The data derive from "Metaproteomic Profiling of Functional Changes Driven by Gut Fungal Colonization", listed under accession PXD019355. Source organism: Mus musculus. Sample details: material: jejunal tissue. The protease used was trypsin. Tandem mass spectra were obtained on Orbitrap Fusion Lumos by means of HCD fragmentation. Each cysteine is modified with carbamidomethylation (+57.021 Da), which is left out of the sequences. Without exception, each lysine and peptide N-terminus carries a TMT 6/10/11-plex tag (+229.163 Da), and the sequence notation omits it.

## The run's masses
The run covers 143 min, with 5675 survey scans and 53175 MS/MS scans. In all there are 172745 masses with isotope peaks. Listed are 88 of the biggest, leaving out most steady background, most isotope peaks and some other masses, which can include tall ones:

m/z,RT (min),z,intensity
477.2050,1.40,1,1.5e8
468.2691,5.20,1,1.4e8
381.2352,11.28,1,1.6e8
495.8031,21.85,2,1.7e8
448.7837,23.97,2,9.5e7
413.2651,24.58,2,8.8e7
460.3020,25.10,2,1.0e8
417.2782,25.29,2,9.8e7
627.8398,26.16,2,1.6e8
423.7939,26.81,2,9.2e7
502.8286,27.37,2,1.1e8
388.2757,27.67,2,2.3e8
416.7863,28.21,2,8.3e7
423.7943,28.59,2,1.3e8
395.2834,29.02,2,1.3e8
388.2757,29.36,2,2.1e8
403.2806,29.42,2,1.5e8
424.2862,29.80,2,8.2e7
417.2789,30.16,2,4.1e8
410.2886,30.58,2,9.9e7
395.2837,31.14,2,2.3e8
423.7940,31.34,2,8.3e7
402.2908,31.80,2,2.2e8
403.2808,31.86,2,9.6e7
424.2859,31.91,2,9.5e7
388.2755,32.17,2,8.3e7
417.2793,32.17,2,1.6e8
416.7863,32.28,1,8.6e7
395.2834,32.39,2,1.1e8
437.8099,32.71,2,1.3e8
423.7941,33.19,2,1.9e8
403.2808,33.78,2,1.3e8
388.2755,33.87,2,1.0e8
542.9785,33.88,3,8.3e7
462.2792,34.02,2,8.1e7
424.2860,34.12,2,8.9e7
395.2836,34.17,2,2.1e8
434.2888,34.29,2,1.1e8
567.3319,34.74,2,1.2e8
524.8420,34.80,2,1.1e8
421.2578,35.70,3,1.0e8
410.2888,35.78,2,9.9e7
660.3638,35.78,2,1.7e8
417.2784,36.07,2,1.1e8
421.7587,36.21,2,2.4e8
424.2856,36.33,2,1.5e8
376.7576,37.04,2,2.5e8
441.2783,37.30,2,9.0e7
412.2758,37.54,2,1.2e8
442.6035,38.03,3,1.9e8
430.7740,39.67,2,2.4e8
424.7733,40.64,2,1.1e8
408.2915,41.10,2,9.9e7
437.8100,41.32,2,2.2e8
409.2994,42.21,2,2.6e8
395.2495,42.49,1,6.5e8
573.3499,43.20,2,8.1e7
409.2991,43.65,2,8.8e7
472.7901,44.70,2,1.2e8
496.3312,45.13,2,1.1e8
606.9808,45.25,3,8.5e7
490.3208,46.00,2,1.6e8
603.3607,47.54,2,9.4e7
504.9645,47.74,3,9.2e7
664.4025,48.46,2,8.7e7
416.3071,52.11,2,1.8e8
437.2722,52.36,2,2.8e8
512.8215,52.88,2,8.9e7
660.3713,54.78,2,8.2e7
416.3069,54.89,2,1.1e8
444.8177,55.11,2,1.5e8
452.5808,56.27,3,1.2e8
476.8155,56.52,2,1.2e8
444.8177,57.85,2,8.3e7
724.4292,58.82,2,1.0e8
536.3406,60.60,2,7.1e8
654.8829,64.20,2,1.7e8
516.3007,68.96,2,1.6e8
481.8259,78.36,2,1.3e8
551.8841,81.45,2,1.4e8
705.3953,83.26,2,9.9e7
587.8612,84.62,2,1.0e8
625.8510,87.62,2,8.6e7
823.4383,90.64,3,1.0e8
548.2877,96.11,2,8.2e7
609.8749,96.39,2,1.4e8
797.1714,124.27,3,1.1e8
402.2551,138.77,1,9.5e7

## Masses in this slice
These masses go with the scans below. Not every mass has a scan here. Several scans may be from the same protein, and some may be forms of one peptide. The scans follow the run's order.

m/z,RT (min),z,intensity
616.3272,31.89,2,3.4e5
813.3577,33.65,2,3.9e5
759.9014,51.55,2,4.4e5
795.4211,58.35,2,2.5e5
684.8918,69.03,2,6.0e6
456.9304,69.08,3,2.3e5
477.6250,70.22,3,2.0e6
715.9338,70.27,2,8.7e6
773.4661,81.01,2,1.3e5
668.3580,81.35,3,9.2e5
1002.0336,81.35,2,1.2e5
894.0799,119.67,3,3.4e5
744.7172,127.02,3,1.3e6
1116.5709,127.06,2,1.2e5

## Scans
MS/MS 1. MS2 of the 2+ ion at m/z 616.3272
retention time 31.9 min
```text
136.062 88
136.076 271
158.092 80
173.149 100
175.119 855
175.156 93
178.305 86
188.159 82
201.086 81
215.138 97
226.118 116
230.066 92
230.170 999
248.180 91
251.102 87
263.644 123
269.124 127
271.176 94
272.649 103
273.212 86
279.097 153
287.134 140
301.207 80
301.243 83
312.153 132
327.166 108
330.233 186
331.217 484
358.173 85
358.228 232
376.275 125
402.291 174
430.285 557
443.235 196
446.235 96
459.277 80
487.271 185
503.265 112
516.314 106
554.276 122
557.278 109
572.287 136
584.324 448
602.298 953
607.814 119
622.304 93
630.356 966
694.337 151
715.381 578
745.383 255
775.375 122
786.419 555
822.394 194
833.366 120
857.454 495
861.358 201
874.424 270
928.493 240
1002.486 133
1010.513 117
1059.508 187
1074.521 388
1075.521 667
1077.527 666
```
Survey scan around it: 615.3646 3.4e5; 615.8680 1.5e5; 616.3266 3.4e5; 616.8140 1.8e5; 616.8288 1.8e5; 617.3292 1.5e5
Peak identities: 175.119 -> y1 +R | 446.235 -> y4 +AAE | 630.356 -> y6 +LA | 745.383 -> y7 +D | 874.424 -> y8 +E | 358.228 -> b1 +Q | 487.271 -> b2 +E | 602.298 -> b3 +D | 715.381 -> b4 +L | 786.419 -> b5 +A | 857.454 -> b6 +A | 928.493 -> b7 +A | 158.092 -> y1-NH3 | 287.134 -> y2-NH3 | 358.173 -> y3-NH3 | 330.233 -> a1 | 459.277 -> a2 | 607.814 -> p-NH3++ | 201.086 -> int. AE | 230.170 -> intact tag
Proposed peptide: QEDLAAAER
Probability correct: 0.99
Source protein: Myosin-11 (Myh11, O08638)

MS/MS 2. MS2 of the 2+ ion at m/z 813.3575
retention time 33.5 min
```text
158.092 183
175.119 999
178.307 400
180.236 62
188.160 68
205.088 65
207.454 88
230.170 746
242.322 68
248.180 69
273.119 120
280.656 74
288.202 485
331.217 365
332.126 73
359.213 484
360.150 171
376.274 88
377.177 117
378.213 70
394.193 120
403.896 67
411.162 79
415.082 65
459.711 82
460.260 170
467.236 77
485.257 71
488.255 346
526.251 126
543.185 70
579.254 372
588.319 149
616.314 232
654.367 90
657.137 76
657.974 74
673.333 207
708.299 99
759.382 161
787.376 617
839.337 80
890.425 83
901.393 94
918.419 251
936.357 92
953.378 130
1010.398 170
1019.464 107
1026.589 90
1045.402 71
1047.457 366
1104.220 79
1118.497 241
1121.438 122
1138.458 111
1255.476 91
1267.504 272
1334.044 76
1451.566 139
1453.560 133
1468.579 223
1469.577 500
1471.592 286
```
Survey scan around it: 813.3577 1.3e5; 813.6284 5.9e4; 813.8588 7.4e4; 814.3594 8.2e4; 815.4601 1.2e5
Peak identities: 175.119 -> y1 +R | 377.177 -> y3 +SD | 579.254 -> y5 +AM | 708.299 -> y6 +E | 839.337 -> y7 +M | 953.378 -> y8 +N | 1010.398 -> y9 +G | 1138.458 -> y10 +Q | 1267.504 -> y11 +E | 359.213 -> b1 +E | 488.255 -> b2 +E | 616.314 -> b3 +Q | 673.333 -> b4 +G | 787.376 -> b5 +N | 918.419 -> b6 +M | 1047.457 -> b7 +E | 1118.497 -> b8 +A | 158.092 -> y1-NH3 | 273.119 -> y2-NH3 | 360.150 -> y3-NH3 | 936.357 -> y8-NH3 | 1121.438 -> y10-NH3 | 901.393 -> b6-NH3 | 331.217 -> a1 | 460.260 -> a2 | 588.319 -> a3 | 759.382 -> a5 | 890.425 -> a6 | 1019.464 -> a7 | 332.126 -> int. MEA | 230.170 -> intact tag
Proposed peptide: EEQGNMEAMSDR
Probability correct: 0.99
Source protein: Myosin-11 (Myh11, O08638)

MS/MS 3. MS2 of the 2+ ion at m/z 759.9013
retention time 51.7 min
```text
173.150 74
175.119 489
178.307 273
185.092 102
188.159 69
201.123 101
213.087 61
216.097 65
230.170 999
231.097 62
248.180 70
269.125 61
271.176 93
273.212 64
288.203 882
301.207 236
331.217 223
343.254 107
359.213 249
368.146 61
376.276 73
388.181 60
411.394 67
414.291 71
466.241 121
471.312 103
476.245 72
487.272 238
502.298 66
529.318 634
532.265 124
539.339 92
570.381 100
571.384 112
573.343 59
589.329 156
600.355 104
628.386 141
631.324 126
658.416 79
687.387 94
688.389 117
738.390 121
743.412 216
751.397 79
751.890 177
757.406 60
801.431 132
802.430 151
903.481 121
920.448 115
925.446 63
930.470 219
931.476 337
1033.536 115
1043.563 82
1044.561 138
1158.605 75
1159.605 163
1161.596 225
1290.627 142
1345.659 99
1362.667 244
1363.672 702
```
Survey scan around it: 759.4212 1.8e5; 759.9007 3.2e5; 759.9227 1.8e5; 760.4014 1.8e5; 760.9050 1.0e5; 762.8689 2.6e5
Peak identities: 175.119 -> y1 +R | 476.245 -> y4 +ATE | 589.329 -> y5 +L | 359.213 -> b1 +E | 487.272 -> b2 +Q | 600.355 -> b3 +L | 687.387 -> b4 +S | 801.431 -> b5 +N | 930.470 -> b6 +E | 1043.563 -> b7 +L | 388.181 -> y3-NH3 | 331.217 -> a1 | 230.170 -> intact tag
Proposed peptide: EQLSNELATER
Probability correct: 0.99
Source protein: Myosin-11 (Myh11, O08638)

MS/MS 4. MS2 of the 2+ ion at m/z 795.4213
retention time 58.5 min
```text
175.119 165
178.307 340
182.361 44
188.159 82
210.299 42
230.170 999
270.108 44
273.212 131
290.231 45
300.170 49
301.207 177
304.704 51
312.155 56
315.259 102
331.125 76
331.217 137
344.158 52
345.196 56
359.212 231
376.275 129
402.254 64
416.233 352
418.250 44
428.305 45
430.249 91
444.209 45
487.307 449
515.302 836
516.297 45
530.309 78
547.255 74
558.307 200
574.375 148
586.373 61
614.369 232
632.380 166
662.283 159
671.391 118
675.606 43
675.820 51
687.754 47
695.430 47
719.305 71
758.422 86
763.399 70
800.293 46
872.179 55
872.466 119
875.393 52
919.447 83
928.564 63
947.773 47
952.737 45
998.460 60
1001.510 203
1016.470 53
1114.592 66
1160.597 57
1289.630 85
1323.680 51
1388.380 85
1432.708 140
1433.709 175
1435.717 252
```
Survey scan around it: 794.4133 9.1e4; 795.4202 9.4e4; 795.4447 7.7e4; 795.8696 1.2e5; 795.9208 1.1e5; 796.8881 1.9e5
Against scan 3, the neutral mass is about 71.04 Da heavier. The peaks in common include scan 3's y1. Shifted by that mass: scan 3's b1 to 430.249 (b2 here), b2 to 558.307 (b3 here), b3 to 671.391 (b4 here), b4 to 758.422 (b5 here), b5 to 872.466 (b6 here).
Peak identities: 175.119 -> y1 +R | 919.447 -> y8 | 1160.597 -> y10 +QL | 1289.630 -> y11 +E | 301.207 -> b1 +A | 430.249 -> b2 +E | 558.307 -> b3 +Q | 671.391 -> b4 +L | 758.422 -> b5 +S | 872.466 -> b6 +N | 1001.510 -> b7 +E | 1114.592 -> b8 +L | 273.212 -> a1 | 402.254 -> a2 | 530.309 -> a3 | 331.125 -> int. SNE | 444.209 -> int. LSNE | 230.170 -> intact tag
Proposed peptide: AEQLSNELATER
Probability correct: 0.99
Source protein: Myosin-11 (Myh11, O08638)

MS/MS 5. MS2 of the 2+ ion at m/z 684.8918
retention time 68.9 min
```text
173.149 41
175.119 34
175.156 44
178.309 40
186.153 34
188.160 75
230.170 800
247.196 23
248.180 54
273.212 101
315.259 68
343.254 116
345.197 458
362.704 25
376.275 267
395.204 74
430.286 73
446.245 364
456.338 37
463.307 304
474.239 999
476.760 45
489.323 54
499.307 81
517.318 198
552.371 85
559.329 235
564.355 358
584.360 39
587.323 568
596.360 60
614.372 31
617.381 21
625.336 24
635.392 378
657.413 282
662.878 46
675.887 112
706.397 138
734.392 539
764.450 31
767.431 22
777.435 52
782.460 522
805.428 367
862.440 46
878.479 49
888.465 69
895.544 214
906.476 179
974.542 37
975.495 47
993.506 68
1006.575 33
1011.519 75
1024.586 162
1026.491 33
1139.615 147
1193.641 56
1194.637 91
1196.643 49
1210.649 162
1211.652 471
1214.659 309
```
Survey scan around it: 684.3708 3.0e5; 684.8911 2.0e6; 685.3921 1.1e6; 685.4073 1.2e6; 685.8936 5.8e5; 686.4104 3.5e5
Peak identities: 376.275 -> y1 +K | 463.307 -> y2 +S | 564.355 -> y3 +T | 635.392 -> y4 +A | 782.460 -> y5 +F | 895.544 -> y6 +I | 1024.586 -> y7 +E | 345.197 -> b1 +D | 474.239 -> b2 +E | 587.323 -> b3 +I | 734.392 -> b4 +F | 805.428 -> b5 +A | 906.476 -> b6 +T | 993.506 -> b7 +S | 617.381 -> y4-H2O | 764.450 -> y5-H2O | 1006.575 -> y7-H2O | 888.465 -> b6-H2O | 975.495 -> b7-H2O | 446.245 -> a2 | 559.329 -> a3 | 706.397 -> a4 | 777.435 -> a5 | 878.479 -> a6 | 675.887 -> p-H2O++ | 230.170 -> intact tag
Proposed peptide: DEIFATSK
Probability correct: 0.99
Source protein: Myosin-11 (Myh11, O08638)

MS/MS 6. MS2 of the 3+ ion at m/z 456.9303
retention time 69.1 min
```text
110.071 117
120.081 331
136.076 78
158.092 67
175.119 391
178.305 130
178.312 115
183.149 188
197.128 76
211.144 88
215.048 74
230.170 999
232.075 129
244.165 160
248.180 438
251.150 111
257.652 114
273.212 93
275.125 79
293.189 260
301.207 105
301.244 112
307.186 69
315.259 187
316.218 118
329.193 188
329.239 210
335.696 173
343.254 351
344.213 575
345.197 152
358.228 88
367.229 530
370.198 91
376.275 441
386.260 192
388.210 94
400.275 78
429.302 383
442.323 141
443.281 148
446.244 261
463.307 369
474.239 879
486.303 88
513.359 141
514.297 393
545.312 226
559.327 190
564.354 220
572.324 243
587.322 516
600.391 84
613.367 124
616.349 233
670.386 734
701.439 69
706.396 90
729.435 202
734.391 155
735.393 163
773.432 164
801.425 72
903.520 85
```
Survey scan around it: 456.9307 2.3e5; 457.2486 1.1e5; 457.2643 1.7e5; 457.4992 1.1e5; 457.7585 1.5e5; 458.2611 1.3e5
Same neutral mass as scan 5, at another charge and at about the same time. The peaks in common include that scan's b1, b2, b3, b4, y1, y2 and y3.
Peak identities: 376.275 -> y1 +K | 463.307 -> y2 +S | 564.354 -> y3 +T | 345.197 -> b1 +D | 474.239 -> b2 +E | 587.322 -> b3 +I | 734.391 -> b4 +F | 446.244 -> a2 | 559.327 -> a3 | 706.396 -> a4 | 120.081 -> F immonium | 230.170 -> intact tag
Proposed peptide: DEIFATSK
Probability correct: 0.99
Source protein: Myosin-11 (Myh11, O08638)

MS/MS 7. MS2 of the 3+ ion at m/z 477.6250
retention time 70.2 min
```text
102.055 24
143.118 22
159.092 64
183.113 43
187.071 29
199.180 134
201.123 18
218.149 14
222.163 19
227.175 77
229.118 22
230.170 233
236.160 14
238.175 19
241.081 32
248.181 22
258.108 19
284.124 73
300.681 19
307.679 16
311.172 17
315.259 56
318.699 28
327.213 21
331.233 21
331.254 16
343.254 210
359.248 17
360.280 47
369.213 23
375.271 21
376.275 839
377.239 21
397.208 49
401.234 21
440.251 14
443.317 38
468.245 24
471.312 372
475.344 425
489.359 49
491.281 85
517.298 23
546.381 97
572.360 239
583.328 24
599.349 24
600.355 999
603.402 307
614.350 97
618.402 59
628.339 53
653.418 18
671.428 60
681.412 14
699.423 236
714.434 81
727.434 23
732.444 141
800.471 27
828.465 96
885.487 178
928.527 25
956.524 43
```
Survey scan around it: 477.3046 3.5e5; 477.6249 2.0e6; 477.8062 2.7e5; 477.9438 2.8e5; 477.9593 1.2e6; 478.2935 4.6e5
Peak identities: 376.275 -> y1 +K | 475.344 -> y2 +V | 238.175 -> y2++ | 546.381 -> y3 +A | 603.402 -> y4 +G | 732.444 -> y5 +E | 343.254 -> b1 +L | 471.312 -> b2 +Q | 600.355 -> b3 +E | 699.423 -> b4 +V | 828.465 -> b5 +E | 885.487 -> b6 +G | 956.524 -> b7 +A | 359.248 -> y1-NH3 | 714.434 -> y5-H2O | 583.328 -> b3-NH3 | 681.412 -> b4-H2O | 315.259 -> a1 | 443.317 -> a2 | 572.360 -> a3 | 671.428 -> a4 | 800.471 -> a5 | 928.527 -> a7 | 187.071 -> int. EG | 201.123 -> int. EV-CO | 229.118 -> int. EV | 258.108 -> int. QE | 102.055 -> E immonium | 230.170 -> intact tag
Proposed peptide: LQEVEGAVK
Probability correct: 0.99
Source protein: Myosin-11 (Myh11, O08638)

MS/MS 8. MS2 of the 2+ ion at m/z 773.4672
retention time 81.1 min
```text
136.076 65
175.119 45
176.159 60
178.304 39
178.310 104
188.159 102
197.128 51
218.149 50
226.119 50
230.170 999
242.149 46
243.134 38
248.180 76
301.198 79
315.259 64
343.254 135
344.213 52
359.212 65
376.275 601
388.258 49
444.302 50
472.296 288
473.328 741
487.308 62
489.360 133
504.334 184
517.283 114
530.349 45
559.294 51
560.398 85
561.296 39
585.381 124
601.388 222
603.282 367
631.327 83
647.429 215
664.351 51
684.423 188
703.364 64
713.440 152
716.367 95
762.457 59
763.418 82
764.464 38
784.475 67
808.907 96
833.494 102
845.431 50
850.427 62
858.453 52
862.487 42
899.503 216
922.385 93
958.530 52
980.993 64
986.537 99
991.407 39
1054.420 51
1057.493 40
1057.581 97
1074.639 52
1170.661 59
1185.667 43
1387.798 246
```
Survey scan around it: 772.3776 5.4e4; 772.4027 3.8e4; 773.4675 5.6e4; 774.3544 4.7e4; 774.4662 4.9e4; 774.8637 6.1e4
Peak identities: 376.275 -> y1 +K | 489.360 -> y2 +I | 560.398 -> y3 +A | 647.429 -> y4 +S | 762.457 -> y5 +D | 833.494 -> y6 +A | 1074.639 -> y8 +LQ | 343.254 -> b1 +L | 472.296 -> b2 +E | 585.381 -> b3 +L | 713.440 -> b4 +Q | 784.475 -> b5 +A | 899.503 -> b6 +D | 986.537 -> b7 +S | 1057.581 -> b8 +A | 1170.661 -> b9 +I | 1185.667 -> y9-H2O | 315.259 -> a1 | 444.302 -> a2 | 764.464 -> p-H2O++ | 230.170 -> intact tag
Proposed peptide: LELQADSAIK
Probability correct: 0.99
Source protein: Myosin-11 (Myh11, O08638)

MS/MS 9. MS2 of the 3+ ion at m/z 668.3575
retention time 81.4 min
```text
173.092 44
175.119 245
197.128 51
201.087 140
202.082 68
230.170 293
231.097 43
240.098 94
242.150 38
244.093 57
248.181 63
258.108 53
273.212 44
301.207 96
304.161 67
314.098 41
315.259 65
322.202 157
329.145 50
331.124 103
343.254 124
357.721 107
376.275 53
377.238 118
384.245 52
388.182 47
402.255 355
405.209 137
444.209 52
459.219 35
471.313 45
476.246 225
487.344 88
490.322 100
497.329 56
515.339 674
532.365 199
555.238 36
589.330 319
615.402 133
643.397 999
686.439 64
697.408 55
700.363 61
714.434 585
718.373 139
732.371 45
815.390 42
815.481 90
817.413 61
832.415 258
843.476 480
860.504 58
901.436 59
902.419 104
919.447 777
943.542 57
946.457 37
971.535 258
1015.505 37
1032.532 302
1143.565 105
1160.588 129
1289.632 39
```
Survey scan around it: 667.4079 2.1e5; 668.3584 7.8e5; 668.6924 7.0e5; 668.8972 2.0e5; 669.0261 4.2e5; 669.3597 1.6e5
Against scan 4, this peptide measures about 413.22 Da heavier. Recurring here: scan 4's b1, y1, y8, y10 and y11. Shifted by that mass: scan 4's b2 to 843.476 (b6 here), b3 to 971.535 (b7 here).
Peak identities: 175.119 -> y1 +R | 304.161 -> y2 +E | 405.209 -> y3 +T | 476.246 -> y4 +A | 589.330 -> y5 +L | 718.373 -> y6 +E | 832.415 -> y7 +N | 919.447 -> y8 +S | 1032.532 -> y9 +L | 1160.588 -> y10 +Q | 1289.632 -> y11 +E | 301.207 -> b1 +A | 402.255 -> b2 +T | 515.339 -> b3 +L | 643.397 -> b4 +Q | 714.434 -> b5 +A | 843.476 -> b6 +E | 971.535 -> b7 +Q | 388.182 -> y3-NH3 | 459.219 -> y4-NH3 | 700.363 -> y6-H2O | 815.390 -> y7-NH3 | 901.436 -> y8-H2O | 902.419 -> y8-NH3 | 1015.505 -> y9-NH3 | 1143.565 -> y10-NH3 | 384.245 -> b2-H2O | 497.329 -> b3-H2O | 697.408 -> b5-NH3 | 273.212 -> a1 | 487.344 -> a3 | 615.402 -> a4 | 686.439 -> a5 | 815.481 -> a6 | 943.542 -> a7 | 173.092 -> int. AT | 201.087 -> int. AE | 202.082 -> int. SN | 231.097 -> int. TE | 240.098 -> int. EQ-H2O | 242.150 -> int. LQ | 244.093 -> int. NE | 258.108 -> int. EQ | 329.145 -> int. QAE | 331.124 -> int. SNE | 444.209 -> int. LSNE | 230.170 -> intact tag
Proposed peptide: ATLQAEQLSNELATER
Probability correct: 0.99
Source protein: Myosin-11 (Myh11, O08638)

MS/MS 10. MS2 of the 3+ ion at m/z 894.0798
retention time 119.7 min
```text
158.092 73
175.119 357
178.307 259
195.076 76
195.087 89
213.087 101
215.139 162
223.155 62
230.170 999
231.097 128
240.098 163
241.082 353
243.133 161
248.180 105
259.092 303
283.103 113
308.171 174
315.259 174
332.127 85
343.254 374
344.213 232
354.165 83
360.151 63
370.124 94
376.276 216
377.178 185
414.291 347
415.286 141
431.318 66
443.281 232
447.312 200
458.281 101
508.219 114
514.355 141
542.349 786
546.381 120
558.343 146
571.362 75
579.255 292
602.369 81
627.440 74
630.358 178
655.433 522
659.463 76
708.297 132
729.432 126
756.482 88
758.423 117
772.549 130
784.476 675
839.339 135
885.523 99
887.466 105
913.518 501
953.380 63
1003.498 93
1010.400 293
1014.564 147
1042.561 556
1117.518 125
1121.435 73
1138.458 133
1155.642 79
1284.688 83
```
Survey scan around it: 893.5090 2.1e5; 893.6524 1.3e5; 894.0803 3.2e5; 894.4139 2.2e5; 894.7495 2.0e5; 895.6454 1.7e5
Compared with scan 2, this peptide measures about 1054.52 Da heavier. The peaks in common include scan 2's y1, y3, y5, y6, y7, y8, y9 and y10.
Peak identities: 175.119 -> y1 +R | 377.178 -> y3 +SD | 508.219 -> y4 +M | 579.255 -> y5 +A | 708.297 -> y6 +E | 839.339 -> y7 +M | 953.380 -> y8 +N | 1010.400 -> y9 +G | 1138.458 -> y10 +Q | 343.254 -> b1 +I | 414.291 -> b2 +A | 542.349 -> b3 +Q | 655.433 -> b4 +L | 784.476 -> b5 +E | 913.518 -> b6 +E | 1042.561 -> b7 +E | 1155.642 -> b8 +L | 1284.688 -> b9 +E | 158.092 -> y1-NH3 | 360.151 -> y3-NH3 | 1121.435 -> y10-NH3 | 315.259 -> a1 | 514.355 -> a3 | 627.440 -> a4 | 756.482 -> a5 | 885.523 -> a6 | 1014.564 -> a7 | 215.139 -> int. LE-CO | 231.097 -> int. EE-CO | 241.082 -> int. EE-H2O | 243.133 -> int. LE | 259.092 -> int. EE | 332.127 -> int. MEA | 230.170 -> intact tag
Proposed peptide: IAQLEEELEEEQGNMEAMSDR
Probability correct: 0.99
Source protein: Myosin-11 (Myh11, O08638)

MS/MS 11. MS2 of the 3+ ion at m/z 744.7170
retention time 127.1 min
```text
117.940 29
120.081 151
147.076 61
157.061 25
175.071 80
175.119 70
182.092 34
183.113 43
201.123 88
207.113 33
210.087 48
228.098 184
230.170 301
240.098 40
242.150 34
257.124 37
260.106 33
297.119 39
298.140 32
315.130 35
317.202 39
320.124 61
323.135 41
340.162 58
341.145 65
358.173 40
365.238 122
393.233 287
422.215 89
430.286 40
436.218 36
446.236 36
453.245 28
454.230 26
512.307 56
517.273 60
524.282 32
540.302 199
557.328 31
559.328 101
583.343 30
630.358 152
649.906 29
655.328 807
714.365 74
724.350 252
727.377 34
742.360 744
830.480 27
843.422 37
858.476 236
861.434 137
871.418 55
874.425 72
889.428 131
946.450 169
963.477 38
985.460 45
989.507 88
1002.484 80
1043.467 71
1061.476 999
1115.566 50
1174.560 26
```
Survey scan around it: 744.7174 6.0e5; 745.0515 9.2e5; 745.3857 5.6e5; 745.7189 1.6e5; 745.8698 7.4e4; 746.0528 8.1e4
Relative to scan 1, the neutral mass is about 1000.49 Da heavier. The peaks in common include scan 1's y1, y4 and y8.
Peak identities: 175.119 -> y1 +R | 446.236 -> y4 +AAE | 517.273 -> y5 +A | 874.425 -> y8 +EDL | 1002.484 -> y9 +Q | 1115.566 -> y10 +L | 317.202 -> b1 +S | 430.286 -> b2 +L | 559.328 -> b3 +E | 858.476 -> b6 +ADL | 358.173 -> y3-NH3 | 985.460 -> y9-NH3 | 727.377 -> b5-H2O | 830.480 -> a6 | 230.170 -> intact tag
Proposed peptide: SLEADLMQLQEDLAAAER
Probability correct: 0.99
Source protein: Myosin-11 (Myh11, O08638)

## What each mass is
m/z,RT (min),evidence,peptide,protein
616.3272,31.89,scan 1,QEDLAAAER,Myh11
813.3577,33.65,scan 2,EEQGNMEAMSDR,Myh11
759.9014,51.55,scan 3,EQLSNELATER,Myh11
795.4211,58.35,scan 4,AEQLSNELATER,Myh11
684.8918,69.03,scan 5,DEIFATSK,Myh11
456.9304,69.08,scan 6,DEIFATSK,Myh11
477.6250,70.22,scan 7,LQEVEGAVK,Myh11
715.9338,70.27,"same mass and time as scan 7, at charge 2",LQEVEGAVK,Myh11
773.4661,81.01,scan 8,LELQADSAIK,Myh11
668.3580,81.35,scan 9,ATLQAEQLSNELATER,Myh11
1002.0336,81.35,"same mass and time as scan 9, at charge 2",ATLQAEQLSNELATER,Myh11
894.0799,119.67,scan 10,IAQLEEELEEEQGNMEAMSDR,Myh11
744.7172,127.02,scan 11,SLEADLMQLQEDLAAAER,Myh11
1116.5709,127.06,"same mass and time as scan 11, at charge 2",SLEADLMQLQEDLAAAER,Myh11

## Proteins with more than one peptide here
- Scans 1, 2, 3, 4, 5, 6, 7, 8, 9, 10 and 11: 10 peptides of Myosin-11 (Myh11, O08638). These scans cover residues 1629-1638, 1669-1676, 1684-1701, 1738-1758, 1762-1777 and 1801-1809 of its 1972 residues.